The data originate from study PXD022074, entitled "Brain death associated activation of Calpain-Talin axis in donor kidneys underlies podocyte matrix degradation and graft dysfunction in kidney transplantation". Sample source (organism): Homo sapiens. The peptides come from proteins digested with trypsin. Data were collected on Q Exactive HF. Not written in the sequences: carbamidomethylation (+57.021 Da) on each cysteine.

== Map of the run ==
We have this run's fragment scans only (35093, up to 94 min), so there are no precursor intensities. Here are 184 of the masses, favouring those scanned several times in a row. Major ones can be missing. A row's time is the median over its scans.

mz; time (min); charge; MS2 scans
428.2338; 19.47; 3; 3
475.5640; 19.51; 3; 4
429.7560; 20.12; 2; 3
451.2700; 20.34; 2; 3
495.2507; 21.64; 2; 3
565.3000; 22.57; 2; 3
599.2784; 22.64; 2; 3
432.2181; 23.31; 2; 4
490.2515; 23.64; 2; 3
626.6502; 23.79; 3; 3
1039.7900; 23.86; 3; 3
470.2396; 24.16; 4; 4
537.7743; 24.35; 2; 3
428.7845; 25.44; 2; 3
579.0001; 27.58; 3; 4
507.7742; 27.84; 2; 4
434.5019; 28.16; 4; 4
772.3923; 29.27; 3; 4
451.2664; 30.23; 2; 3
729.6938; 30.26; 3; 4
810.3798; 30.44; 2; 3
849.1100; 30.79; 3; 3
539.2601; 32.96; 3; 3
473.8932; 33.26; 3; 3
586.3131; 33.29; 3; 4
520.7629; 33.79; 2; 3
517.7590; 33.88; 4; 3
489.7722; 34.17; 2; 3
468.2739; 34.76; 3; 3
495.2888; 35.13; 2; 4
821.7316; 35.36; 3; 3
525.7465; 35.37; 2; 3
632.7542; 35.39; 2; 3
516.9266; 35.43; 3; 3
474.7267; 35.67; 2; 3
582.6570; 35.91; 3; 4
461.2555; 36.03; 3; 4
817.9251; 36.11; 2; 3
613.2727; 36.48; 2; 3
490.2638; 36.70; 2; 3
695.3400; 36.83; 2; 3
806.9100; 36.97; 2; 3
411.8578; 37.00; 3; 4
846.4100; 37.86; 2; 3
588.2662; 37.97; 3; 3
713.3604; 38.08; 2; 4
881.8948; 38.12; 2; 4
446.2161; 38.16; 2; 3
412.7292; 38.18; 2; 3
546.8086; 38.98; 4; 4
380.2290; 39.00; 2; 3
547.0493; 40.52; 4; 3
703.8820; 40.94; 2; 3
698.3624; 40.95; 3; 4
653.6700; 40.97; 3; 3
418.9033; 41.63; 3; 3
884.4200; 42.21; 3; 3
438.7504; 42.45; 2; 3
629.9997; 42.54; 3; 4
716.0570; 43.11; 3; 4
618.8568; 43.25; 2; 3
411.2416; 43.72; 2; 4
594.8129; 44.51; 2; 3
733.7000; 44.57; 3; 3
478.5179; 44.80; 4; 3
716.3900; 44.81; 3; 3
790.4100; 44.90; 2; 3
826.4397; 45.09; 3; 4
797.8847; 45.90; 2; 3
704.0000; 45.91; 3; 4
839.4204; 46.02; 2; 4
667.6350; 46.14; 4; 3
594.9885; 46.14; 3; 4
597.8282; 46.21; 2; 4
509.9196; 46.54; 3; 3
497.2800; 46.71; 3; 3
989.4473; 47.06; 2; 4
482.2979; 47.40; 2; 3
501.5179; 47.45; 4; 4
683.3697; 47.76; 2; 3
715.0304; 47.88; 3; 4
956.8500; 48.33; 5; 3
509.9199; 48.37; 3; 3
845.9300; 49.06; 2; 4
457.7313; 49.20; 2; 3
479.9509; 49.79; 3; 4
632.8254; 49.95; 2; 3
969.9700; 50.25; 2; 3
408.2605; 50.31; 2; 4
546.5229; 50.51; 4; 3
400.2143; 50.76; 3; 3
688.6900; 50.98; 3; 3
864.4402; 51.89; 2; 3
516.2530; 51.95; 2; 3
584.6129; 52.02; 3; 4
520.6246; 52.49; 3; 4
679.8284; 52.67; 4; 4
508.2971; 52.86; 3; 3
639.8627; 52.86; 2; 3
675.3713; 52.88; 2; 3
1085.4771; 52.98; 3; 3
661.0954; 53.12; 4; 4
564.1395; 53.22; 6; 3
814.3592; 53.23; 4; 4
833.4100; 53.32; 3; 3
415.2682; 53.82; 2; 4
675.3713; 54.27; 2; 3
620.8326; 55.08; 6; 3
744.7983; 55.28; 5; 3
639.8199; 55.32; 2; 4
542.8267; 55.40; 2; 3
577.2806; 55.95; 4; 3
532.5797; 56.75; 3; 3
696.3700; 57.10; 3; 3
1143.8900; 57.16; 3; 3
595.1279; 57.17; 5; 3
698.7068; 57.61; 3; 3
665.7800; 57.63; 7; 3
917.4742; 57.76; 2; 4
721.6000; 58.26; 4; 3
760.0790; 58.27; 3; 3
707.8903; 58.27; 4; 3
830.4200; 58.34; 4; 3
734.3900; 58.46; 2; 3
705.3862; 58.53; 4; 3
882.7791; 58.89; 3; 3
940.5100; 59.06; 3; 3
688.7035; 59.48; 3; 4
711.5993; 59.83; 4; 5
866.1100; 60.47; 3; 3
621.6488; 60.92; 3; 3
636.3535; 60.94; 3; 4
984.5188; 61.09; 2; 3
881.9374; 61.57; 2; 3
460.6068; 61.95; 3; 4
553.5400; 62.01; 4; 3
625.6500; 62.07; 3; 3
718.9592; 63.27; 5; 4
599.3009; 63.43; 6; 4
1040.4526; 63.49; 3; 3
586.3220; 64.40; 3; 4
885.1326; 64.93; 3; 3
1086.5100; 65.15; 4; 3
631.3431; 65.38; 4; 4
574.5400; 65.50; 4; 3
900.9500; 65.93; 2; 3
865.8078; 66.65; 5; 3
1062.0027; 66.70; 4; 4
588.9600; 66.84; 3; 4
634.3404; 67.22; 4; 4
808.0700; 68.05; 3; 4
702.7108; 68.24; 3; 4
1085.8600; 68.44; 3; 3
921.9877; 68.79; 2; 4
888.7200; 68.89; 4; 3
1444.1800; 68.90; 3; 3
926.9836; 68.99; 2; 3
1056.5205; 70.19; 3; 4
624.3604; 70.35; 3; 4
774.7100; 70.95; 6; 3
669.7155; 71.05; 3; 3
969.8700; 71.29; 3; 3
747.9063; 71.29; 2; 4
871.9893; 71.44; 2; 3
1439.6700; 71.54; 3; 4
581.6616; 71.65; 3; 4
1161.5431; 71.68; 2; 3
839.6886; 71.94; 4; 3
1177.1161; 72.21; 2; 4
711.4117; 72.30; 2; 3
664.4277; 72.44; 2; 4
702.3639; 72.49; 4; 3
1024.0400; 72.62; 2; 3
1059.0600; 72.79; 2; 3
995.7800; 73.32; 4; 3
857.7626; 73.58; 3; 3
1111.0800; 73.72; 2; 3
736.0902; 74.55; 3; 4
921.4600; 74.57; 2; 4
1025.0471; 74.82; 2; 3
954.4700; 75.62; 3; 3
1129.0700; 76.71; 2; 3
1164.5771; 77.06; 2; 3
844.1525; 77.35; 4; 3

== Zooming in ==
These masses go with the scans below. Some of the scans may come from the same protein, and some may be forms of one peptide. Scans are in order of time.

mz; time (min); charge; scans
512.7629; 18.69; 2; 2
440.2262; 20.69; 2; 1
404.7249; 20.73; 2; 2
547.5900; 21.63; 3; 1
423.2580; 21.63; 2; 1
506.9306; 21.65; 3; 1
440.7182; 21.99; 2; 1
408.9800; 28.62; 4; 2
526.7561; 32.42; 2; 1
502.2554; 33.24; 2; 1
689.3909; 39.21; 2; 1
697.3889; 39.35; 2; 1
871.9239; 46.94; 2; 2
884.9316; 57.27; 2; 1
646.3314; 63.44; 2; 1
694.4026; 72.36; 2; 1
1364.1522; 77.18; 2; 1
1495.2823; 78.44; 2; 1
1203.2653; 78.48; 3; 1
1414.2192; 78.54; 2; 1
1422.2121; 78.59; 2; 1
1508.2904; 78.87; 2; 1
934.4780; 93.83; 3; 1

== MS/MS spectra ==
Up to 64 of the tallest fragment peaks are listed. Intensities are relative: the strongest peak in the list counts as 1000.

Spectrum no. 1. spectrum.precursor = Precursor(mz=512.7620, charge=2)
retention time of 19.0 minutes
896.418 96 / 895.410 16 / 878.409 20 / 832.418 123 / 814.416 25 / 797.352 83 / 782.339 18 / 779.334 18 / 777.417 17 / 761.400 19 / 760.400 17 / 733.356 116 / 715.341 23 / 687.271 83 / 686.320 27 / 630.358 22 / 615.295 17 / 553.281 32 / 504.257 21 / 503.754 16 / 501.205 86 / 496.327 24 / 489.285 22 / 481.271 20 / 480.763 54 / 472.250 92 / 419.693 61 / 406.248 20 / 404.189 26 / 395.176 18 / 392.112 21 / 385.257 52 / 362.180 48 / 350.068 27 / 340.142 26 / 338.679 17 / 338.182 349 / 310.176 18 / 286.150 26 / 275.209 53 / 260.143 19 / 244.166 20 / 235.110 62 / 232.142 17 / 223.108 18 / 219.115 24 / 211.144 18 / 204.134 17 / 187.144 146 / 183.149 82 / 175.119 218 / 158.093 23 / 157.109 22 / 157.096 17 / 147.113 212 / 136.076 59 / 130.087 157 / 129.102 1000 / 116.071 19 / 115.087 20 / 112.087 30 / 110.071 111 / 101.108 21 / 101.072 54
Fragment annotation: y1 +K 147.113, y2 +K 275.209, y3 +M 406.248, y4 +M[+15.9949] 553.281, y6 +ED 797.352, y7 +V 896.418, b7 878.409, y1-H2O 129.102, y1-NH3 130.087, y4-CH4SO 489.285, y6-CH4SO 733.356, y6-H2O 779.334, y7-CH4SO 832.418, b2-NH3 211.144, b6-CH4SO 686.320, b7-CH4SO 814.416, a1 101.108, precursor-CH4SO++ 480.763, precursor-H2O++ 503.754
Best match: KVEDM[+15.9949]MKK
ID confidence: fairly confident, 95%
From: Elongation factor 2 (EEF2, P13639)

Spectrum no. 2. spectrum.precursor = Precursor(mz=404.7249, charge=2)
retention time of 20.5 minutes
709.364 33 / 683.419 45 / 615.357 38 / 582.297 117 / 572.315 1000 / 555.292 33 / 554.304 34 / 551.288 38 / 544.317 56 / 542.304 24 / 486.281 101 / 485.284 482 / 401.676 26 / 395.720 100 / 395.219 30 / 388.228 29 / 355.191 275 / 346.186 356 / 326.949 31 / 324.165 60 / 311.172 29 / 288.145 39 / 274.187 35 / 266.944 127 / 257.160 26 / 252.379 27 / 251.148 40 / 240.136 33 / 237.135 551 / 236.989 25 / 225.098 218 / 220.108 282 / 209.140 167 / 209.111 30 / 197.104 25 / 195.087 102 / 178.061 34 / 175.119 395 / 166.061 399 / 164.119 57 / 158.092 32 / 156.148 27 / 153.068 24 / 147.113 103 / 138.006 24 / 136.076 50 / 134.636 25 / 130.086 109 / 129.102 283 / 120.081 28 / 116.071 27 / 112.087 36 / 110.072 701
Fragment annotation: y1 +R 175.119, y2 +V 274.187, y3 +N 388.228, y4 +P 485.284, y5 +S 572.315, y6++ +H 355.191, b2 +VH 237.135, b3 +S 324.165, y1-NH3 158.092, y2-NH3 257.160, y5-H2O 554.304, y5-NH3 555.292, y6-H2O++ 346.186, a2 209.140, precursor-H2O++ 395.720, int. HS-CO 197.104, int. HS 225.098, int. PNV 311.172, imm H 110.072, imm R-NH3 112.087
Best match: VHSPNVR
ID confidence: confident, 99%
From: AMP deaminase 2 (AMPD2, Q01433)

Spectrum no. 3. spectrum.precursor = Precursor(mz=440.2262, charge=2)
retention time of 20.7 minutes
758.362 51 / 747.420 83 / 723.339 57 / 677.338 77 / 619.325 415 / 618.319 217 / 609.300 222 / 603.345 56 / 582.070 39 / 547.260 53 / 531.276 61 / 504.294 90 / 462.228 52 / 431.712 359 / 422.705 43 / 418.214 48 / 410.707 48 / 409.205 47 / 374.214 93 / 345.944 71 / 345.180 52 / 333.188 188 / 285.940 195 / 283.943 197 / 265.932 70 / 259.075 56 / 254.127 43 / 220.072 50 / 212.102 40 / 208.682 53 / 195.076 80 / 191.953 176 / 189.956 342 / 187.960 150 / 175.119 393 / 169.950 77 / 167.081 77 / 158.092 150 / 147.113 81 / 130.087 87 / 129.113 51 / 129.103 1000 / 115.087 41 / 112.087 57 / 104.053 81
Fragment annotation: y1 +R 175.119, y3 +GT 333.188, y4 +E 462.228, y5 +F 609.300, b3 +NRF 418.214, b4 +E 547.260, y1-NH3 158.092, b2-NH3 254.127, precursor-NH3++ 431.712, imm R-NH3 112.087, imm R 129.113
Best match: NRFEGTR
ID confidence: fairly confident, 95%
From: Rho GTPase-activating protein 26 (ARHGAP26, Q9UNA1) (or a close relative)

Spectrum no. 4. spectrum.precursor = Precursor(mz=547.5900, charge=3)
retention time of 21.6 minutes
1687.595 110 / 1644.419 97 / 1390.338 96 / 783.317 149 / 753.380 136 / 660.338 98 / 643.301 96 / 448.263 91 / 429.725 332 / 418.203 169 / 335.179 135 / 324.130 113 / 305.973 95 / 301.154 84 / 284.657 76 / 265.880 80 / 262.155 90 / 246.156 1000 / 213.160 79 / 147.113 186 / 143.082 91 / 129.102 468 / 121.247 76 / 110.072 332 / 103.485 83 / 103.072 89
Fragment annotation: y2 +AR 246.156, y4 +GD 418.203, y6 +NK 660.338, y8++ +PT 429.725, b3 +ADH 324.130, b8 783.317, imm H 110.072
Best match: ADHSGSLDPTNKGDAR
ID confidence: fairly confident, 90%
From: G protein-regulated inducer of neurite outgrowth 3 (GPRIN3, Q6ZVF9)

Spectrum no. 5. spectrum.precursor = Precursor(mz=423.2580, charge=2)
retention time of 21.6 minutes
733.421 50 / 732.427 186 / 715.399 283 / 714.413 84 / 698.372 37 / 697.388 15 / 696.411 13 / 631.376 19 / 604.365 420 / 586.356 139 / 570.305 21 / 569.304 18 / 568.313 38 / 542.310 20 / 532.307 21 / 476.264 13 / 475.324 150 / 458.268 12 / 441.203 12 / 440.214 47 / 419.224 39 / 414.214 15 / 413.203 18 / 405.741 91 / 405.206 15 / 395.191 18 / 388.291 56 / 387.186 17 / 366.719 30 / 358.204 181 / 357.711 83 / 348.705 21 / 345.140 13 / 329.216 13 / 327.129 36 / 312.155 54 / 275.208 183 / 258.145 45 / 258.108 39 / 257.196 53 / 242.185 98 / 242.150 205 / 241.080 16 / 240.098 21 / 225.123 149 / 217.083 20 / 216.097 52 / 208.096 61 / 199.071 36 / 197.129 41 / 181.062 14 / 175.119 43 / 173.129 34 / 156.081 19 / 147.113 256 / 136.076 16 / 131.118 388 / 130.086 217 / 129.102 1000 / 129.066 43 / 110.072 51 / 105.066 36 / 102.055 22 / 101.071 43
Fragment annotation: y1 +K 147.113, y2 +K 275.208, y3 +L 388.291, y4 +S 475.324, y5 +E 604.365, y6 +Q 732.427, y6++ 366.719, b2 +LQ 242.150, y1-H2O 129.102, y1-NH3 130.086, y2-H2O 257.196, y5-H2O 586.356, y6-H2O 714.413, y6-NH3 715.399, y6-H2O++ 357.711, y6-NH3++ 358.204, b2-NH3 225.123, b4-H2O 440.214, b4-NH3 441.203, int. ES-H2O 199.071, int. ES 217.083, int. QE-H2O 240.098, int. LK 242.185, int. QE 258.108, int. QES-H2O 327.129, int. SLK 329.216, int. QES 345.140, imm Q 101.071, imm E 102.055
Best match: LQESLKK
ID confidence: confident, 99%
From: Pyridoxal-dependent decarboxylase domain-containing protein 1 (PDXDC1, Q6P996) (or a close relative)

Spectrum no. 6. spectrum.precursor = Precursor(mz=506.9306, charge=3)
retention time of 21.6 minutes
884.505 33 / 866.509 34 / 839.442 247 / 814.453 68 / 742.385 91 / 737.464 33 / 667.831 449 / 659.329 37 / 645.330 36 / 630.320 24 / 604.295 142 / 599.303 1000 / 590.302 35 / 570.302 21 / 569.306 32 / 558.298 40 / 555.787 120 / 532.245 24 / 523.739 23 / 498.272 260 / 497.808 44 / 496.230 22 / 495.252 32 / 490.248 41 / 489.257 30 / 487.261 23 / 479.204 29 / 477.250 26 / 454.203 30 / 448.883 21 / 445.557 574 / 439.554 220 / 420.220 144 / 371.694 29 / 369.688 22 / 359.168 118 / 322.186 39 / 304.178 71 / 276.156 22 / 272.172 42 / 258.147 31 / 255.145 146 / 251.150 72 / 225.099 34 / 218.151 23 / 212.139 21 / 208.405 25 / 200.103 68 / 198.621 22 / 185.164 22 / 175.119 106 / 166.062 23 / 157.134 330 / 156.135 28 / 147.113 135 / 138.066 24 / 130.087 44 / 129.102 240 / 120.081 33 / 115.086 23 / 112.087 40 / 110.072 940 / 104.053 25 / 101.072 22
Fragment annotation: y1 +R 175.119, y2 +P 272.172, y4 +SQ 487.261, y5 +A 558.298, y6 +S 645.330, y7 +P 742.385, y7++ 371.694, y8 +P 839.442, y8++ 420.220, y9++ +R 498.272, y10++ +D 555.787, y11++ +S 599.303, y12++ +H 667.831, y12+++ 445.557, b3 +ALH 322.186, y2-NH3 255.145, y11-H2O++ 590.302, b3-H2O 304.178, a2 157.134, int. HS 225.099, int. LH 251.150, int. SDR 359.168, imm Q 101.072, imm H 110.072, imm R-NH3 112.087
Best match: ALHSDRPPSASQPR
ID confidence: confident, 99%
From: von Willebrand factor A domain-containing protein 5A (VWA5A, O00534)

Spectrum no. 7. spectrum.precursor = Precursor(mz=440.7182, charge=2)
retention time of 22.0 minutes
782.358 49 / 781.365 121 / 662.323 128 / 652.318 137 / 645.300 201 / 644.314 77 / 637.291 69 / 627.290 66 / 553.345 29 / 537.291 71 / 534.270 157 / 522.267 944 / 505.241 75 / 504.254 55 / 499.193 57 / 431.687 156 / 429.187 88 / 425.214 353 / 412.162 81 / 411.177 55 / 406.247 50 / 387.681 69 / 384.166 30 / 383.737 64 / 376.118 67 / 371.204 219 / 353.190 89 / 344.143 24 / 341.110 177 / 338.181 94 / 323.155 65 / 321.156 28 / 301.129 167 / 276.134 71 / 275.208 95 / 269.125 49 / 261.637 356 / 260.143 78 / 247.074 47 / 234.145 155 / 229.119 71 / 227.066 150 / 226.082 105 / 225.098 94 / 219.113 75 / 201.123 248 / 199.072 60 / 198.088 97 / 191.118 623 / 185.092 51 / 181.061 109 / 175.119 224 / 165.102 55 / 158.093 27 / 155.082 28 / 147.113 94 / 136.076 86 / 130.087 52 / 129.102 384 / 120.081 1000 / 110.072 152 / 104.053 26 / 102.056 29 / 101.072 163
Against scan 1, the neutral mass is about 144.09 Da lighter. Shared peaks include scan 1's y1, y2 and y3.
Fragment annotation: y1 +K 147.113, y2 +K 275.208, y3 +M 406.247, y4 +M 537.291, y5 +D 652.318, y6 +E 781.365, b2 +VE 229.119, b3 +D 344.143, y1-H2O 129.102, y1-NH3 130.087, a2 201.123, imm E 102.056, imm M 104.053
Best match: VEDMMKK
ID confidence: fairly confident, 90%
Could also be: AFQYHSK (doubtful, 5%)
More than one peptide fits the precursor and some of the fragments.
From: Elongation factor 2 (EEF2, P13639)

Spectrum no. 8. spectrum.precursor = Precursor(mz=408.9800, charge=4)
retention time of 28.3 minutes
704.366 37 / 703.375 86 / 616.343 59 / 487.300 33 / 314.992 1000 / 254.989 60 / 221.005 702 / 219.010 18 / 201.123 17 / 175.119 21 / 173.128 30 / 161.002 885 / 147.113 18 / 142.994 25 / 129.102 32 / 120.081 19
Fragment annotation: y1 +R 175.119, y12++ 703.375, b5 616.343
Best match: KVYPQADAVIVHHR
ID confidence: tentative, 60%
Could also be: M[+15.9949]KSLLDILTDPSKR (doubtful, 15%); another sequence or form (doubtful, 25%)
More than one peptide fits the precursor and some of the fragments.
From: 4-galactosyl-N-acetylglucosaminide 3-alpha-L-fucosyltransferase FUT6 (FUT6, P51993), if the peptide is right

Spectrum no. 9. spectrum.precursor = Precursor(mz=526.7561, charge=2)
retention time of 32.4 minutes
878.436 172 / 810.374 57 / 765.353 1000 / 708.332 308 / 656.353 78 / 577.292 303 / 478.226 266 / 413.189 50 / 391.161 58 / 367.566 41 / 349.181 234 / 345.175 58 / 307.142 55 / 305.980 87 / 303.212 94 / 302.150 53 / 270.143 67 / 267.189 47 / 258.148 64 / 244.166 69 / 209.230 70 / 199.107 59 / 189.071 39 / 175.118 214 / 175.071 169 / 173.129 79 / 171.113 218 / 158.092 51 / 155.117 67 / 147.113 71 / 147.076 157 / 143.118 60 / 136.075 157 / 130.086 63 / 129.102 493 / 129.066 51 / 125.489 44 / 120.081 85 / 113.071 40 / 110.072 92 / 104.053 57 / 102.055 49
Fragment annotation: y1 +R 175.118, y3 +SS 349.181, y4 +E 478.226, y5 +V 577.292, y6 +M 708.332, y7 +G 765.353, y8 +L 878.436, b2 +SS 175.071, b4 +LG 345.175, y1-NH3 158.092, b3-H2O 270.143, a2 147.076, int. LG-CO 143.118, int. LG 171.113, int. GM 189.071, int. LGM 302.150, imm E 102.055, imm M 104.053
Best match: SSLGMVESSR
ID confidence: confident, 99%
From: GATOR2 complex protein MIOS (MIOS, Q9NXC5)

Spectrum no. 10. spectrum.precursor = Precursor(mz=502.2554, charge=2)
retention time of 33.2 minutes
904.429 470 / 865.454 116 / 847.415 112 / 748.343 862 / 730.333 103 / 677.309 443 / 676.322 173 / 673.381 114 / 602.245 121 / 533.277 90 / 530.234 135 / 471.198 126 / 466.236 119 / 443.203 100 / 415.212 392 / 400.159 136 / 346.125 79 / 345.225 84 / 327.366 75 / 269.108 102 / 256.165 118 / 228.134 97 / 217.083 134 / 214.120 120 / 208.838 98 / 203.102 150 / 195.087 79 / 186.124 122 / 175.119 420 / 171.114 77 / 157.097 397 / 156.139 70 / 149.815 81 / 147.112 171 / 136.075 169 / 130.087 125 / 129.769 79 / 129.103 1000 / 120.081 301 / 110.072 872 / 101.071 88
Fragment annotation: y1 +K 147.112, y3 +HM 415.212, y4 +D 530.234, y5 +F 677.309, y6 +A 748.343, y7 +V 847.415, y8 +G 904.429, b2 +VG 157.097, b3 +V 256.165, y1-NH3 130.087, y6-H2O 730.333, a2 129.103, int. VA 171.114, int. GVA 228.134, int. HM 269.108, int. FDH 400.159, int. AFDH 471.198, imm H 110.072, imm F 120.081
Best match: VGVAFDHMK
ID confidence: confident, 99%
From: Zinc phosphodiesterase ELAC protein 2 (ELAC2, Q9BQ52)

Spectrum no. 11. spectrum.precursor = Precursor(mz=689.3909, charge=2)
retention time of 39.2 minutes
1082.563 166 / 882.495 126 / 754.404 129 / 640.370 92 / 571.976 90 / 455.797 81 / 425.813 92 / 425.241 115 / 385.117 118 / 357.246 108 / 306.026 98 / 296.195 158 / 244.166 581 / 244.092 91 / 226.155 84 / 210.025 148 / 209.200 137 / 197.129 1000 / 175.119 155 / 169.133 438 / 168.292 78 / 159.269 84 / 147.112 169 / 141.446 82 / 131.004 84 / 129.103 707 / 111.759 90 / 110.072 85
Fragment annotation: y1 +K 147.112, y2 +P 244.166, y3 +L 357.246, y6 +PAD 640.370, y7 +N 754.404, y8 +K 882.495, y10 +EA 1082.563, b2 +[+26.0157]-VA 197.129, b3 +V 296.195, b4 +E 425.241, y1-H2O 129.103, y2-H2O 226.155, a2 169.133
Best match: [+26.0157]-VAVEAKNPADLPK
ID confidence: fairly confident, 90%
From: Elongation factor 2 (EEF2, P13639)

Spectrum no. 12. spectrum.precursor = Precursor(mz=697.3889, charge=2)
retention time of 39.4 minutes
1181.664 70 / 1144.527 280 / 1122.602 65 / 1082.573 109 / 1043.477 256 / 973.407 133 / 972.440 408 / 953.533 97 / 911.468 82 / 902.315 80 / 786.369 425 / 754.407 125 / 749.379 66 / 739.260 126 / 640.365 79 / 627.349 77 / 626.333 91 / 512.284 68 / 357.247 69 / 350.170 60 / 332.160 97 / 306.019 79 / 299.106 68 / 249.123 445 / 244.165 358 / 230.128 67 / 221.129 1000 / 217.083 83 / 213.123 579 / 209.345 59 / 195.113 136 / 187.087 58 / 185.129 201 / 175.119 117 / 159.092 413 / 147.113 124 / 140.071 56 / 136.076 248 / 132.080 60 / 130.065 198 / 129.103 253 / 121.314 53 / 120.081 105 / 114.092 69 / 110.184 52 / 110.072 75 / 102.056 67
Against scan 11, this peptide measures about 16.00 Da heavier. Shared peaks include that scan's y1, y2, y3 and y10. Shifted by that mass: that scan's b2 to 213.123.
Fragment annotation: y1 +K 147.113, y2 +P 244.165, y3 +L 357.247, y9 953.533, y10 +E 1082.573, y11 +V 1181.664, b2 +[+42.0106]-VA 213.123, b6 640.365, b7 +N 754.407, y1-H2O 129.103, b2-H2O 195.113, a1 114.092, a2 185.129, imm E 102.056
Best match: [+42.0106]-VAVEAKNPADLPK
ID confidence: fairly confident, 85%
Could also be: another sequence or form (doubtful, 15%)
From: Elongation factor 2 (EEF2, P13639)

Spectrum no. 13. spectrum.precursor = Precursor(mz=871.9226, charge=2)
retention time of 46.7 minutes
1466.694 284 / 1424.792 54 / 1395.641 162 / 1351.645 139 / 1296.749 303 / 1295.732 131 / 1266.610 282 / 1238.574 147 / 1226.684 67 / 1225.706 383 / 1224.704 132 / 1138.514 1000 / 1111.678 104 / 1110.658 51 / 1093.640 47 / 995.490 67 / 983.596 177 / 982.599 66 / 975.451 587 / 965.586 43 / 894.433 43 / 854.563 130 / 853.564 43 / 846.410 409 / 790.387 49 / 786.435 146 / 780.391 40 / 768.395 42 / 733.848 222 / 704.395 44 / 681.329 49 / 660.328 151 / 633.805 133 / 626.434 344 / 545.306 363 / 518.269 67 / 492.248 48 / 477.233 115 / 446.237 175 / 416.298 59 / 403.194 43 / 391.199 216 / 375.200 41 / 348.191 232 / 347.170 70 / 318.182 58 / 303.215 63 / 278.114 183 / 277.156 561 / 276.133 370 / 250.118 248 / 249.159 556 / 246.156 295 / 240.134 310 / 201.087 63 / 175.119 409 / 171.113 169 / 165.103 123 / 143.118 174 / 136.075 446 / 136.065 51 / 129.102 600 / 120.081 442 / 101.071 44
Fragment annotation: y1 +R 175.119, y2 +A 246.156, y3 +E 375.200, y4 +A 446.237, y5 +V 545.306, y6 +D 660.328, y7 +W 846.410, y8 +E 975.451, y9 +Y 1138.514, y10 +K 1266.610, y10++ 633.805, y11 +E 1395.641, y12 +A 1466.694, y12++ 733.848, y13++ +L 790.387, b2 +YL 277.156, b3 +A 348.191, b4 +E 477.233, b6 +KY 768.395, b11-NH3 1351.645, a2 249.159, int. VA-CO 143.118, int. VA 171.113, int. AE 201.087, int. AEKY 492.248, imm Y 136.075
Best match: YLAEKYEWDVAEAR
ID confidence: confident, 99%
From: Elongation factor 2 (EEF2, P13639)

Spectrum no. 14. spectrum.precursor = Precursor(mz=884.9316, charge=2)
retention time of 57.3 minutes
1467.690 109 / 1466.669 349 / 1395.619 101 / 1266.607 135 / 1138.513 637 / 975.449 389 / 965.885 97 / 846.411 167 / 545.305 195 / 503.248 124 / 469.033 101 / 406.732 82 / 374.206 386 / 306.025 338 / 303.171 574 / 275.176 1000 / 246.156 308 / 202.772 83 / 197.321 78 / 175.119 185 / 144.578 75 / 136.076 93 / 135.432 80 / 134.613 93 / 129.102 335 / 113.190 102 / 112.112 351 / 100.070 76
Compared with scan 13, this peptide measures about 26.02 Da heavier. The peaks in common include that scan's y1, y2, y5, y7, y8, y9 and y10. Moved by the same mass: that scan's b2 to 303.171, b3 to 374.206, b4 to 503.248.
Fragment annotation: y1 +R 175.119, y2 +A 246.156, y5 +VAE 545.305, y7 +WD 846.411, y8 +E 975.449, y9 +Y 1138.513, y10 +K 1266.607, b2 +[+26.0157]-YL 303.171, b3 +A 374.206, b4 +E 503.248, a2 275.176, imm Y 136.076
Best match: [+26.0157]-YLAEKYEWDVAEAR
ID confidence: fairly confident, 90%
From: Elongation factor 2 (EEF2, P13639)

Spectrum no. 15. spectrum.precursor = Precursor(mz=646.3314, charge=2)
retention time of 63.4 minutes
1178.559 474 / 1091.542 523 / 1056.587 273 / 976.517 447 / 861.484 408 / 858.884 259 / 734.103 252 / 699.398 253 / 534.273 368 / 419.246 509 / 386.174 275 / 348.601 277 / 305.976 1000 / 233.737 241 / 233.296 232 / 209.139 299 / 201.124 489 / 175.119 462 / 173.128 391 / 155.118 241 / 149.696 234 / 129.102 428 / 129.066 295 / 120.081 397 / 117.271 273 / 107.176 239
Fragment annotation: y1 +R 175.119, y3 +IM 419.246, y4 +D 534.273, y7 +TLL 861.484, y8 +D 976.517, y9 +D 1091.542, y10 +S 1178.559, b2 +LS 201.124, a2 173.128
Best match: LSDDTLLDIMR
ID confidence: confident, 99%
From: Hexokinase HKDC1 (HKDC1, Q2TB90)

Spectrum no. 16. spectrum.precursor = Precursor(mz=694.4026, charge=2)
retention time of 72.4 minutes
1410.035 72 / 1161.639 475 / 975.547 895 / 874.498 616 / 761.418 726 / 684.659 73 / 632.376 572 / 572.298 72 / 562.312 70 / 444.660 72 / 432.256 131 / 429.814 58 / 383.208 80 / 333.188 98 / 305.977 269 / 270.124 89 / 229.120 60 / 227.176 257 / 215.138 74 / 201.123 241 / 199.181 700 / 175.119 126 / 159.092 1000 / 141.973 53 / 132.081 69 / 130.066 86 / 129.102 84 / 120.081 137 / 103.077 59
Fragment annotation: y1 +R 175.119, y3 +TG 333.188, y4 +V 432.256, y6 +SL 632.376, y7 +E 761.418, y8 +L 874.498, y9 +T 975.547, b2 +LL 227.176, a2 199.181, int. SL 201.123, int. TL 215.138, imm W 159.092
Best match: LLWTLESLVTGR
ID confidence: confident, 99%
From: Aldehyde dehydrogenase family 16 member A1 (ALDH16A1, Q8IZ83)

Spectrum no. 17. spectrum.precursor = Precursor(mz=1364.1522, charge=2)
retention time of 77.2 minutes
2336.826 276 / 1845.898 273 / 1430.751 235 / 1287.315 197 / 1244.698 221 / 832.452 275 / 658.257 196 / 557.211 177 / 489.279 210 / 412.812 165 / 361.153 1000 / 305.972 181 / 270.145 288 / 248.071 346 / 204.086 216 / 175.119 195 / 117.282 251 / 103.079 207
Fragment annotation: y1 +R 175.119, y5 489.279, y8 +ETI 832.452, y12 1244.698, y14 +DA 1430.751, y18 1845.898, b2 +SC 248.071, b3 +L 361.153
Best match: SCLYVGMASDNVDAAELVETIAATAR
ID confidence: fairly confident, 90%
From: Pyridoxal-dependent decarboxylase domain-containing protein 1 (PDXDC1, Q6P996)

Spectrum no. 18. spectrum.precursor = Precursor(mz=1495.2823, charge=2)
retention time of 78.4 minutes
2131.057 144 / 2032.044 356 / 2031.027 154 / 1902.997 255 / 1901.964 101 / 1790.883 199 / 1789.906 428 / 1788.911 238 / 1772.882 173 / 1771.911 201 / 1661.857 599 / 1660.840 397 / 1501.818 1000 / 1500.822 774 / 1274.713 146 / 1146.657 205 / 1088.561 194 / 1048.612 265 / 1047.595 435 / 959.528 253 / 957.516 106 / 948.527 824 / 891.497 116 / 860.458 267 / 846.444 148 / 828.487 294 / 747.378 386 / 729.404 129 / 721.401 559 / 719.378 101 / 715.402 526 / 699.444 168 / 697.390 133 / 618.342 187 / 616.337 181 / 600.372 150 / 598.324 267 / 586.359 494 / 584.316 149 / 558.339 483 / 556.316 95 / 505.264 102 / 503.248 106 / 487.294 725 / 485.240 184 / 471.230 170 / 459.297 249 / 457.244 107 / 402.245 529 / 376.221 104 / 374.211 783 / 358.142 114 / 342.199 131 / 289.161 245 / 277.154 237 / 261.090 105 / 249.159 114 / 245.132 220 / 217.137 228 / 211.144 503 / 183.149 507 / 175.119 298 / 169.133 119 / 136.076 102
Fragment annotation: y1 +R 175.119, y2 +N 289.161, y3 +L 402.245, y5 +GV 558.339, y6 +Y 721.401, y8 +GI 891.497, y9 +G 948.527, y10 +V 1047.595, y11 +V 1146.657, y12 +Q 1274.713, y14 +PE 1500.822, y15 +C 1660.840, y16 +Q 1788.911, y17 +I 1901.964, y18 +E 2031.027, b2 +LM 245.132, b4 +EP 471.230, b5 +I 584.316, b6 +Y 747.378, b7 +L 860.458, b8 +V 959.528, b9 +E 1088.561, y16-NH3 1771.911, a2 217.137, a5 556.316, a6 719.378, int. PI-CO 183.149, int. PI 211.144, int. IY-CO 249.159, int. ME 261.090, int. IY 277.154, int. MEP 358.142, int. YLV 376.221, int. PIYL 487.294, int. EPIY 503.248, int. YLVE 505.264, int. PIYLV 586.359, int. PIYLVE 715.402, imm Y 136.076, y14 isotope 1501.818, y15 isotope 1661.857, y16 isotope 1789.906, y18 isotope 2032.044
Best match: LMEPIYLVEIQCPEQVVGGIYGVLNR
ID confidence: confident, 99%
From: Elongation factor 2 (EEF2, P13639)

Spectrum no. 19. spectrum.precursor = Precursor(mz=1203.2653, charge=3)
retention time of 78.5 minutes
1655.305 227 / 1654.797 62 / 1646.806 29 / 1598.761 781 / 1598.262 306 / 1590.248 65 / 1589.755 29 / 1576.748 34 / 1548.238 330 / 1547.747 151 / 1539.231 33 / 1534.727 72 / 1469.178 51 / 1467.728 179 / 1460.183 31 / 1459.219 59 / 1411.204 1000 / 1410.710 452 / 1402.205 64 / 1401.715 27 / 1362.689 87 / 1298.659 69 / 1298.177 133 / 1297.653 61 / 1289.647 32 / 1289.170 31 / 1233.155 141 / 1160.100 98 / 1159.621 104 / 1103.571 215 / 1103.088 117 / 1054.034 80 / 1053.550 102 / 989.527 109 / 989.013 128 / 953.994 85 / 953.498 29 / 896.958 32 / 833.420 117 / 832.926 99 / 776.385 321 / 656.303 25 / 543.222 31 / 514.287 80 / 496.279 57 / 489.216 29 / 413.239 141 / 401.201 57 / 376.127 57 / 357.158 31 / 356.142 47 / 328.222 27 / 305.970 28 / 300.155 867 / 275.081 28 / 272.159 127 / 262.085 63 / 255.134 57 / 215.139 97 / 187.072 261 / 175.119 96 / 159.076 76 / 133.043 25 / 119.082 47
Fragment annotation: y1 +R 175.119, y12++ 776.385, y13++ +L 832.926, y14++ +Q 896.958, y15++ +L 953.498, y16++ +A 989.013, y17++ +E 1053.550, y18++ +V 1103.088, y19++ +I 1159.621, y20++ +F 1233.155, y21++ +E 1297.653, y23++ +PE 1410.710, y24++ +N 1467.728, y25++ +C 1547.747, y26++ +T 1598.262, y27++ +I 1654.797, b2 +DA 187.072, b3 +I 300.155, b4 +I 413.239, b5 +T 514.287, y6-NH3 833.420, y12-NH3 1534.727, y21-NH3++ 1289.170, y23-H2O++ 1401.715, y23-NH3++ 1402.205, y24-NH3++ 1459.219, y25-NH3++ 1539.231, y26-NH3++ 1589.755, b5-H2O 496.279, b6-H2O 656.303, a2 159.076, a3 272.159, int. IT 215.139, int. TC 262.085, int. CN 275.081, int. IIT 328.222, int. PEE 356.142, int. TCN 376.127, imm C(cam) 133.043, y23++ isotope 1411.204, y25++ isotope 1548.238, y26-NH3++ isotope 1590.248, y26++ isotope 1598.761, y27++ isotope 1655.305
Best match: DAIITCNPEEFIVEALQLPNFQQSVQEYRR
ID confidence: confident, 99%
From: Zinc phosphodiesterase ELAC protein 2 (ELAC2, Q9BQ52)

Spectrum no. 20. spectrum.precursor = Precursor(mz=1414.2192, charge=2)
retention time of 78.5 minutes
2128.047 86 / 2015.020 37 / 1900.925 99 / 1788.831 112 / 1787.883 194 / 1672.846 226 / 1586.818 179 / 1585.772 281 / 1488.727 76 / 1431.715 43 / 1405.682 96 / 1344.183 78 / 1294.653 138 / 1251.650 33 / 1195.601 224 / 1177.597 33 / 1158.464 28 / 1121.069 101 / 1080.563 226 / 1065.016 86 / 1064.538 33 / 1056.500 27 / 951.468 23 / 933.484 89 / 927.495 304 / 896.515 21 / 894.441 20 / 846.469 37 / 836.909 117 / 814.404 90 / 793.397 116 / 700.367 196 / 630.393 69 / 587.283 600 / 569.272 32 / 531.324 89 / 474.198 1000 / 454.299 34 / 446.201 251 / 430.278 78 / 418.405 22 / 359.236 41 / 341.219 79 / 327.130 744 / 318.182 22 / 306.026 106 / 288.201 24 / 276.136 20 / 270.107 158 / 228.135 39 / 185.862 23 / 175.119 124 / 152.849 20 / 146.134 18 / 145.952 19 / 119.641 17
Fragment annotation: y1 +R 175.119, y2 +L 288.201, y3 +A 359.236, y4 +A 430.278, y5 +T 531.324, y6 +V 630.393, y8 +SE 846.469, y9 +S 933.484, y10 +F 1080.563, y11 +D 1195.601, y12 +V 1294.653, y13 +H 1431.715, y14 +G 1488.727, y15 +P 1585.772, y15++ 793.397, y16 +S 1672.846, y16++ 836.909, y17 +D 1787.883, y17++ 894.441, y18 +I 1900.925, y20 +NL 2128.047, y20++ 1064.538, y21++ +I 1121.069, b3 +[+26.0157]-DGA 270.107, b4 +G 327.130, b5 +F 474.198, b6 +L 587.283, b7 +I 700.367, b8 +N 814.404, b9 +L 927.495, y11-H2O 1177.597, b6-H2O 569.272, a5 446.201, precursor-NH3++ 1405.682, int. IN 228.135, int. AGF 276.136, int. GFL 318.182, int. LIN 341.219, int. LINL 454.299
Best match: [+26.0157]-DGAGFLINLIDSPGHVDFSSEVTAALR
ID confidence: fairly confident, 90%
From: Elongation factor 2 (EEF2, P13639)

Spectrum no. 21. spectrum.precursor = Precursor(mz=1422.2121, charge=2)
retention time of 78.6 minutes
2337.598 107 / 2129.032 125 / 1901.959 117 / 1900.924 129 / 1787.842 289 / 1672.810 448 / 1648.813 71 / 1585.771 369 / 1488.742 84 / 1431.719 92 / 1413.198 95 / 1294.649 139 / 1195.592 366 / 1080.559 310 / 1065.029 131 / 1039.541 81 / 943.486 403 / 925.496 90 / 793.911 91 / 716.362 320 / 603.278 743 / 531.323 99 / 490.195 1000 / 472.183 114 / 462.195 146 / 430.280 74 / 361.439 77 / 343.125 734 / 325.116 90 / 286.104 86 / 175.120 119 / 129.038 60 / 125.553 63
Relative to scan 20, the neutral mass is about 15.99 Da heavier. The peaks in common include that scan's y10, y11, y12, y13, y14, y15, y16 and y18. Shifted by that mass: that scan's b4 to 343.125, b5 to 490.195, b6 to 603.278, b7 to 716.362, b9 to 943.486.
Fragment annotation: y1 +R 175.120, y4 +AAL 430.280, y5 +T 531.323, y10 1080.559, y11 +D 1195.592, y12 +V 1294.649, y13 +H 1431.719, y14 +G 1488.742, y15 +P 1585.771, y16 +S 1672.810, y17 +D 1787.842, y18 +I 1900.924, b3 +[+42.0106]-DGA 286.104, b4 +G 343.125, b5 +F 490.195, b6 +L 603.278, b7 +I 716.362, b9 +NL 943.486, b16 1648.813, b4-H2O 325.116, b5-H2O 472.183, b9-H2O 925.496, b10-NH3 1039.541, a5 462.195, precursor-H2O++ 1413.198
Best match: [+42.0106]-DGAGFLINLIDSPGHVDFSSEVTAALR
ID confidence: fairly confident, 90%
From: Elongation factor 2 (EEF2, P13639)

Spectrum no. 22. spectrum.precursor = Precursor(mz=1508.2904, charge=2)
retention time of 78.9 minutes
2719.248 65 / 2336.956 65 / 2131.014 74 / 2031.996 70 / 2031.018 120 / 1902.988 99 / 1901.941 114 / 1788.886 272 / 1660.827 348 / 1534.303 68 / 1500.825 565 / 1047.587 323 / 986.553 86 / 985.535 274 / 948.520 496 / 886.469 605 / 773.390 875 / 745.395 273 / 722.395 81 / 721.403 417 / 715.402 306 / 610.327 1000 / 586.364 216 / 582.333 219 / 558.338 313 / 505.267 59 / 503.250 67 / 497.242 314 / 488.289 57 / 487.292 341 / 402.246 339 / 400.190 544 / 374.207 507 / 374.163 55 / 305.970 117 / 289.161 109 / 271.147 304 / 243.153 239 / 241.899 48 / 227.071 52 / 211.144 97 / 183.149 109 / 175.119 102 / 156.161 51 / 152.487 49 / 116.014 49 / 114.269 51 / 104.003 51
Against scan 18, this peptide measures about 26.02 Da heavier. Recurring here: scan 18's y5, y6, y9, y10, y14, y15, y16 and y18. Moved by the same mass: scan 18's b2 to 271.147, b4 to 497.242, b5 to 610.327, b6 to 773.390, b7 to 886.469.
Fragment annotation: y1 +R 175.119, y2 +N 289.161, y3 +L 402.246, y5 +GV 558.338, y6 +Y 721.403, y9 +GGI 948.520, y10 +V 1047.587, y14 1500.825, y15 +C 1660.827, y16 +Q 1788.886, y18 +EI 2031.018, b2 +[+26.0157]-LM 271.147, b3 +E 400.190, b4 +P 497.242, b5 +I 610.327, b6 +Y 773.390, b7 +L 886.469, b8 +V 985.535, a2 243.153, a5 582.333, a6 745.395, int. PI-CO 183.149, int. PI 211.144, int. PIY 374.207, int. PIYL 487.292, int. EPIY 503.250, int. YLVE 505.267, int. PIYLVE 715.402
Best match: [+26.0157]-LMEPIYLVEIQCPEQVVGGIYGVLNR
ID confidence: fairly confident, 90%
From: Elongation factor 2 (EEF2, P13639)

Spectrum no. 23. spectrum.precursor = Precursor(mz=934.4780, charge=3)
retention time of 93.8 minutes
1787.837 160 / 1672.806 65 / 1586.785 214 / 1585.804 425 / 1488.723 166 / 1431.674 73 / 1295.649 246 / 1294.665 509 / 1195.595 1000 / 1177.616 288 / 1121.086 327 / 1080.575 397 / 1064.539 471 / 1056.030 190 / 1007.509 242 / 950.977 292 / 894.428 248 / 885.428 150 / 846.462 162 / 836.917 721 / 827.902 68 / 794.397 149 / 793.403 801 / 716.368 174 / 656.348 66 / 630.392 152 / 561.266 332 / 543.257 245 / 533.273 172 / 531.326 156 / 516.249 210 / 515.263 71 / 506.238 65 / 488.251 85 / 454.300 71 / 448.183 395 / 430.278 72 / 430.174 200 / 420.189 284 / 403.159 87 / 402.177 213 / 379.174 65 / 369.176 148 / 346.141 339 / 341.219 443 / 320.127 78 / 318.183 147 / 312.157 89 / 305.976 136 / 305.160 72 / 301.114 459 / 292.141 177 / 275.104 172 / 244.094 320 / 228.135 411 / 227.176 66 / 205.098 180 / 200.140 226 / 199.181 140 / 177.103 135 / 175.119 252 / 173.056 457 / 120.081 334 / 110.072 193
Relative to scan 20, the neutral mass is about 26.01 Da lighter. The peaks in common include that scan's y12, y14, y15, y15++, y16++, y17++, y20++ and y21++. Shifted by that mass: that scan's b3 to 244.094, b4 to 301.114, b5 to 448.183, b6 to 561.266.
Fragment annotation: y1 +R 175.119, y4 +AAL 430.278, y5 +T 531.326, y6 +V 630.392, y8 +SE 846.462, y10 +FS 1080.575, y11 +D 1195.595, y12 +V 1294.665, y13++ +H 716.368, y14 +G 1488.723, y15 +P 1585.804, y15++ 793.403, y16 +S 1672.806, y16++ 836.917, y17 +D 1787.837, y17++ 894.428, y18++ +I 950.977, y19++ +L 1007.509, y20++ +N 1064.539, y21++ +I 1121.086, y22++ +L 1177.616, b2 +DG 173.056, b3 +A 244.094, b4 +G 301.114, b5 +F 448.183, b6 +L 561.266, y16-H2O++ 827.902, y17-H2O++ 885.428, y20-NH3++ 1056.030, b5-H2O 430.174, b6-H2O 543.257, b7-H2O 656.348, b13-H2O 1295.649, a5 420.189, a6 533.273, int. GF-CO 177.103, int. LI-CO 199.181, int. IN-CO 200.140, int. GF 205.098, int. LI 227.176, int. IN 228.135, int. PGH 292.141, int. GFL 318.183, int. LIN 341.219, int. SPGH 379.174, int. LINL 454.300, int. PGHVD 506.238, imm H 110.072, imm F 120.081
Best match: DGAGFLINLIDSPGHVDFSSEVTAALR
ID confidence: confident, 99%
From: Elongation factor 2 (EEF2, P13639)

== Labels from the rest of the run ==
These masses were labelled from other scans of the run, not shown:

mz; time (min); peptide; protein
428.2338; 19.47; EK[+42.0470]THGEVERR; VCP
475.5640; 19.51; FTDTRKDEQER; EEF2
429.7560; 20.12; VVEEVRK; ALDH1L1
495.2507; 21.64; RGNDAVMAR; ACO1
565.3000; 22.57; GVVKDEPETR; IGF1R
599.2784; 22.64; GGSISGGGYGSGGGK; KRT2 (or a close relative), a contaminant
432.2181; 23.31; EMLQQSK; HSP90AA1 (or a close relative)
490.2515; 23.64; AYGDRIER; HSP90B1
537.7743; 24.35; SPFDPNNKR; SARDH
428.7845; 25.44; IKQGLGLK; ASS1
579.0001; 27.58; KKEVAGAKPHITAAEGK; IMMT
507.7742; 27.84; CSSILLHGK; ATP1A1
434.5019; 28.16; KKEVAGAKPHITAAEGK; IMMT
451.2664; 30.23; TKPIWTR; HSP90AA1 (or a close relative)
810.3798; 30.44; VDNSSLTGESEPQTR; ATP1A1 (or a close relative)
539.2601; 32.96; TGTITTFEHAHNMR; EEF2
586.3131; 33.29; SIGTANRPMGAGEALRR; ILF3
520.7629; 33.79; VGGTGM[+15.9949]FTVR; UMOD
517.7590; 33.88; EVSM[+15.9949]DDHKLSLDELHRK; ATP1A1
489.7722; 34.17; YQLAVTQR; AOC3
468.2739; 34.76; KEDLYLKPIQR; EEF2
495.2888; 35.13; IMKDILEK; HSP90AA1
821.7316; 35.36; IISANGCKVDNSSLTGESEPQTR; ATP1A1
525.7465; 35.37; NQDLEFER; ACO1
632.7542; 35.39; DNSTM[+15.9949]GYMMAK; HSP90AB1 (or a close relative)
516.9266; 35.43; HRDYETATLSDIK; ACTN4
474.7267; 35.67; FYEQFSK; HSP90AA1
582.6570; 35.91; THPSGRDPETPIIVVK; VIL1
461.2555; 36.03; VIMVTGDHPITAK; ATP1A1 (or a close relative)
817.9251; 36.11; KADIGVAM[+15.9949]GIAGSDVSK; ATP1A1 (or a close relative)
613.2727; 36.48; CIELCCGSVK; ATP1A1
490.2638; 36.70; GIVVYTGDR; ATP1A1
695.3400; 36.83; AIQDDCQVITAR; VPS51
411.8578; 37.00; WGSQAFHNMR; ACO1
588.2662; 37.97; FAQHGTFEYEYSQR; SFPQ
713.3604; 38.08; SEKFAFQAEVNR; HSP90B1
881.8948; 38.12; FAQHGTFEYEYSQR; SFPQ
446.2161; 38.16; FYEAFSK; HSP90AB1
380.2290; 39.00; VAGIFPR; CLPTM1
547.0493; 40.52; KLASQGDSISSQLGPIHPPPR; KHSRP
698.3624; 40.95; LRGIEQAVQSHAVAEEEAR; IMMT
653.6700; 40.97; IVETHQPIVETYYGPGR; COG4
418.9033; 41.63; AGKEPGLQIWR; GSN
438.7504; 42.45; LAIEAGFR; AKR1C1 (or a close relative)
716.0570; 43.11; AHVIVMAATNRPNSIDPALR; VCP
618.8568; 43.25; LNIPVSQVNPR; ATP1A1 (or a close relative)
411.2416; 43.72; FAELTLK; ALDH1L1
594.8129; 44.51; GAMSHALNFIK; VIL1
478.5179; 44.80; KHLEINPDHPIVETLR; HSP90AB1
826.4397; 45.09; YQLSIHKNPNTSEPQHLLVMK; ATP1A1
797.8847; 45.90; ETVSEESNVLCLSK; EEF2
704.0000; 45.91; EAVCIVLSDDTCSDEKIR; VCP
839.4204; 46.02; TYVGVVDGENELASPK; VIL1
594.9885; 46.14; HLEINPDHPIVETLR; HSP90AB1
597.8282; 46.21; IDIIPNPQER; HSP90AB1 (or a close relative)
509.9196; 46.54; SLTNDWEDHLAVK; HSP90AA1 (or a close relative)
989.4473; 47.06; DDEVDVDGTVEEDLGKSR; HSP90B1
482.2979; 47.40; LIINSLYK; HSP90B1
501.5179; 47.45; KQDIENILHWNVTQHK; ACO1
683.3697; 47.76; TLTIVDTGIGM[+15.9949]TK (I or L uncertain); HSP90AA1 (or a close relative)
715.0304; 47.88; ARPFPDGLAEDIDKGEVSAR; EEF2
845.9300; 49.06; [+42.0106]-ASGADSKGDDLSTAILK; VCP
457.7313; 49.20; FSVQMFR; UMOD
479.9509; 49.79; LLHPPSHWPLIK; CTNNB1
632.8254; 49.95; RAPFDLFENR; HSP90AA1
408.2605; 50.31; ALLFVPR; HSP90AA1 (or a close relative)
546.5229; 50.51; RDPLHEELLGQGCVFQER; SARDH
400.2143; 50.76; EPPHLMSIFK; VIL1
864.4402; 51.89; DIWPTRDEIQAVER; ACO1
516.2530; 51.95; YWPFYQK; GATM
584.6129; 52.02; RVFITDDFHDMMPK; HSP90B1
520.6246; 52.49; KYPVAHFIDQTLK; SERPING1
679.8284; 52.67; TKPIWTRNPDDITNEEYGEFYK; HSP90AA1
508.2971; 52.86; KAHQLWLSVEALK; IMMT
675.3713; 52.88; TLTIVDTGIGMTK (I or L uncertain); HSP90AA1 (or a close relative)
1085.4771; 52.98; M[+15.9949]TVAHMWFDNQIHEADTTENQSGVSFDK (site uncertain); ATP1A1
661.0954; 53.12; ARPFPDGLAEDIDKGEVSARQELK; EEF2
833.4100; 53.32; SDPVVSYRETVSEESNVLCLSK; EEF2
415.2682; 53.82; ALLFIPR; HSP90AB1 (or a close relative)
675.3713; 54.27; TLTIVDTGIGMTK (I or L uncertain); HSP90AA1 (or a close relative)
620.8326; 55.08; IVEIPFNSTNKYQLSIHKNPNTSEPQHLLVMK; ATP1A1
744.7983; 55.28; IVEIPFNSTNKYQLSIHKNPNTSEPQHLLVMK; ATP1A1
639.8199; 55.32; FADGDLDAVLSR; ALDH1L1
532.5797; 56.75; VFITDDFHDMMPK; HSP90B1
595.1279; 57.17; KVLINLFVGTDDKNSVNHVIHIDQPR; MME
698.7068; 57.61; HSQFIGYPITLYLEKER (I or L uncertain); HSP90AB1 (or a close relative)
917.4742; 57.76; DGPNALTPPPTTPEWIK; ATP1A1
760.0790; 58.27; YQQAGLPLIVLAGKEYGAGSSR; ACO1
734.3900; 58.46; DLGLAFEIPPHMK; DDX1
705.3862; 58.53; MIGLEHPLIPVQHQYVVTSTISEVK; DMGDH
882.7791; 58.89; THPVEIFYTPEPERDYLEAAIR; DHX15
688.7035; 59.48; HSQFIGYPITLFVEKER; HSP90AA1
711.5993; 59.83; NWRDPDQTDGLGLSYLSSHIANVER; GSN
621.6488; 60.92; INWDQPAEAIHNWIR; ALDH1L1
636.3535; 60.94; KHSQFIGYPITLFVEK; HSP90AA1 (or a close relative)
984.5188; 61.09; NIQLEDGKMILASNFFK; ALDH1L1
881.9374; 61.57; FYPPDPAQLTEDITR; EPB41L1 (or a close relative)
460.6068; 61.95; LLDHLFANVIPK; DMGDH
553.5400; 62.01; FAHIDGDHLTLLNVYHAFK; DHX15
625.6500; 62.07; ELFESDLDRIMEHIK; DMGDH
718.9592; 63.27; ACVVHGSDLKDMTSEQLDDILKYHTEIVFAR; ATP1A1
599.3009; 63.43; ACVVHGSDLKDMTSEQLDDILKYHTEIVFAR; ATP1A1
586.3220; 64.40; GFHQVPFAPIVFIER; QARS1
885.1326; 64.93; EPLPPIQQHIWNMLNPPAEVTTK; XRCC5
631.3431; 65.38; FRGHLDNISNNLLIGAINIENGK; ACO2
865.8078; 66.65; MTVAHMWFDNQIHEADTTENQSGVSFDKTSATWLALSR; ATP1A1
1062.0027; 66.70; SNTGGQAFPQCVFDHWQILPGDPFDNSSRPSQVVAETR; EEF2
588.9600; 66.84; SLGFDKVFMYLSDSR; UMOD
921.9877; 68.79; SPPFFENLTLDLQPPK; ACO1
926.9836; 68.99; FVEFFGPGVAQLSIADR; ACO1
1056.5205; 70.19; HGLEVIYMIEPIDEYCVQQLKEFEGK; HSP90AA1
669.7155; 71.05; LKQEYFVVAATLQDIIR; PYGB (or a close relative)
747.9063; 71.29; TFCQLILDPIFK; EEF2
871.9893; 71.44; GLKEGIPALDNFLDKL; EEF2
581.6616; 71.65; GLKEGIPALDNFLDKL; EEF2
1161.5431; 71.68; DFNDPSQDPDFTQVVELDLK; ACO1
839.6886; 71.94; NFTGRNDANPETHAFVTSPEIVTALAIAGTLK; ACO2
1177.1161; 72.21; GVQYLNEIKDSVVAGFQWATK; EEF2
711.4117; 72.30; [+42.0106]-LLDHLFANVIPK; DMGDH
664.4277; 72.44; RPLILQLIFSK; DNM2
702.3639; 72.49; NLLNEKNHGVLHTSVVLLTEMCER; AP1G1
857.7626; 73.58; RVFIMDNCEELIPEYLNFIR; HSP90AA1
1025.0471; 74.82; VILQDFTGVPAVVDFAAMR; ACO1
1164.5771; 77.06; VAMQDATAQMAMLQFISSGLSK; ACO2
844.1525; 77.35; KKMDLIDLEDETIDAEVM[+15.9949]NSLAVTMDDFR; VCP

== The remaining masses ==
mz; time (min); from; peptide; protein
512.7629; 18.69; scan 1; KVEDM[+15.9949]MKK; EEF2
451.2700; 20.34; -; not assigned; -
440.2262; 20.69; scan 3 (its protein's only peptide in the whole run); NRFEGTR; ARHGAP26 (or a close relative) (rests on one peptide)
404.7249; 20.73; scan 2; VHSPNVR; AMPD2
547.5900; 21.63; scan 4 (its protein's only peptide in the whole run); ADHSGSLDPTNKGDAR; GPRIN3 (rests on one peptide)
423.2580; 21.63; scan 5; LQESLKK; PDXDC1 (or a close relative)
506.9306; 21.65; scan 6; ALHSDRPPSASQPR; VWA5A
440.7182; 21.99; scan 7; VEDMMKK; EEF2
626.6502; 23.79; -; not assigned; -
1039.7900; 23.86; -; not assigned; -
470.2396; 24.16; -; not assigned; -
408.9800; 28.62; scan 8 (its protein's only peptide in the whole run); KVYPQADAVIVHHR (uncertain); FUT6, if the peptide is right (rests on one peptide)
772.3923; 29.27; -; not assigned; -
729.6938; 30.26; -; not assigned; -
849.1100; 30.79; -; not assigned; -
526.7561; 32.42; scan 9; SSLGMVESSR; MIOS
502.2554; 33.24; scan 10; VGVAFDHMK; ELAC2
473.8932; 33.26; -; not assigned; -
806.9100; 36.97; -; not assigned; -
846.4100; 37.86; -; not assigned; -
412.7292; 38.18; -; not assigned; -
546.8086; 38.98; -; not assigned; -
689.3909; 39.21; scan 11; [+26.0157]-VAVEAKNPADLPK; EEF2
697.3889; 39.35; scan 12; [+42.0106]-VAVEAKNPADLPK; EEF2
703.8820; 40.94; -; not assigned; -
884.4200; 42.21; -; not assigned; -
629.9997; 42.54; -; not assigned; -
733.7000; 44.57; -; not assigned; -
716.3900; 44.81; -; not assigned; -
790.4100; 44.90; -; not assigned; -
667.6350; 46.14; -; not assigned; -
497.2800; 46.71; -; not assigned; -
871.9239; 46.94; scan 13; YLAEKYEWDVAEAR; EEF2
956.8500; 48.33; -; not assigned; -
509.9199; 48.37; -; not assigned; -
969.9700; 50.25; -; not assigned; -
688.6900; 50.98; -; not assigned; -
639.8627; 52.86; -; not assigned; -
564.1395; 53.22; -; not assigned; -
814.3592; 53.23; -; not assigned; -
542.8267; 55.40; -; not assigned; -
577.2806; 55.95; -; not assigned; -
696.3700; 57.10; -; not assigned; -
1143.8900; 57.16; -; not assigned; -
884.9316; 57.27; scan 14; [+26.0157]-YLAEKYEWDVAEAR; EEF2
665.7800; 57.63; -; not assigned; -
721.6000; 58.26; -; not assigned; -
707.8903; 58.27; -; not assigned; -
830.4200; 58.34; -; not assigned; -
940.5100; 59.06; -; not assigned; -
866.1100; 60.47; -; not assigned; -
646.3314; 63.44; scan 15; LSDDTLLDIMR; HKDC1
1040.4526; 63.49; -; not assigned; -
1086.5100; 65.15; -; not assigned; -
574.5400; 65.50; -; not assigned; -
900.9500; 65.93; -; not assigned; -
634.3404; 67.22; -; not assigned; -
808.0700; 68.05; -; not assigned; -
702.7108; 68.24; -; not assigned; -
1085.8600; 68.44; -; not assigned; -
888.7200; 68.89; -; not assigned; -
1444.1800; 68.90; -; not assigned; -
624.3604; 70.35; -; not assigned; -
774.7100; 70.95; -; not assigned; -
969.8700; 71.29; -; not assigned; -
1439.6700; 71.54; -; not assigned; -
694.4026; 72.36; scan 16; LLWTLESLVTGR; ALDH16A1
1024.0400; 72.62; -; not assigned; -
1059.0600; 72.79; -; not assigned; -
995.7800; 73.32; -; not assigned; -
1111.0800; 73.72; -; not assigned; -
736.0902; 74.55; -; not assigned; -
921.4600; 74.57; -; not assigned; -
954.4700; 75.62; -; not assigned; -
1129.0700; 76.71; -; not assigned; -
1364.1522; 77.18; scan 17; SCLYVGMASDNVDAAELVETIAATAR; PDXDC1
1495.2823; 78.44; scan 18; LMEPIYLVEIQCPEQVVGGIYGVLNR; EEF2
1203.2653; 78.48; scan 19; DAIITCNPEEFIVEALQLPNFQQSVQEYRR; ELAC2
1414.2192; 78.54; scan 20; [+26.0157]-DGAGFLINLIDSPGHVDFSSEVTAALR; EEF2
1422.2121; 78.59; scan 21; [+42.0106]-DGAGFLINLIDSPGHVDFSSEVTAALR; EEF2
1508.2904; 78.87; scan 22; [+26.0157]-LMEPIYLVEIQCPEQVVGGIYGVLNR; EEF2
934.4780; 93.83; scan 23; DGAGFLINLIDSPGHVDFSSEVTAALR; EEF2

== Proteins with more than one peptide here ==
- Scans 1, 7, 11, 12, 13, 14, 18, 20, 21, 22 and 23: 6 peptides of Elongation factor 2 (EEF2, P13639). These scans cover residues 94-120, 252-259, 507-519, 634-647 and 740-765 of its 858 residues.
- Scans 5 and 17: 2 peptides of Pyridoxal-dependent decarboxylase domain-containing protein 1 (PDXDC1, Q6P996). These scans cover residues 367-373 and 572-597 of its 788 residues. 1 of the peptides could also come from a close relative.
- Scans 10 and 19: 2 peptides of Zinc phosphodiesterase ELAC protein 2 (ELAC2, Q9BQ52). These scans cover residues 436-465 and 743-751 of its 826 residues.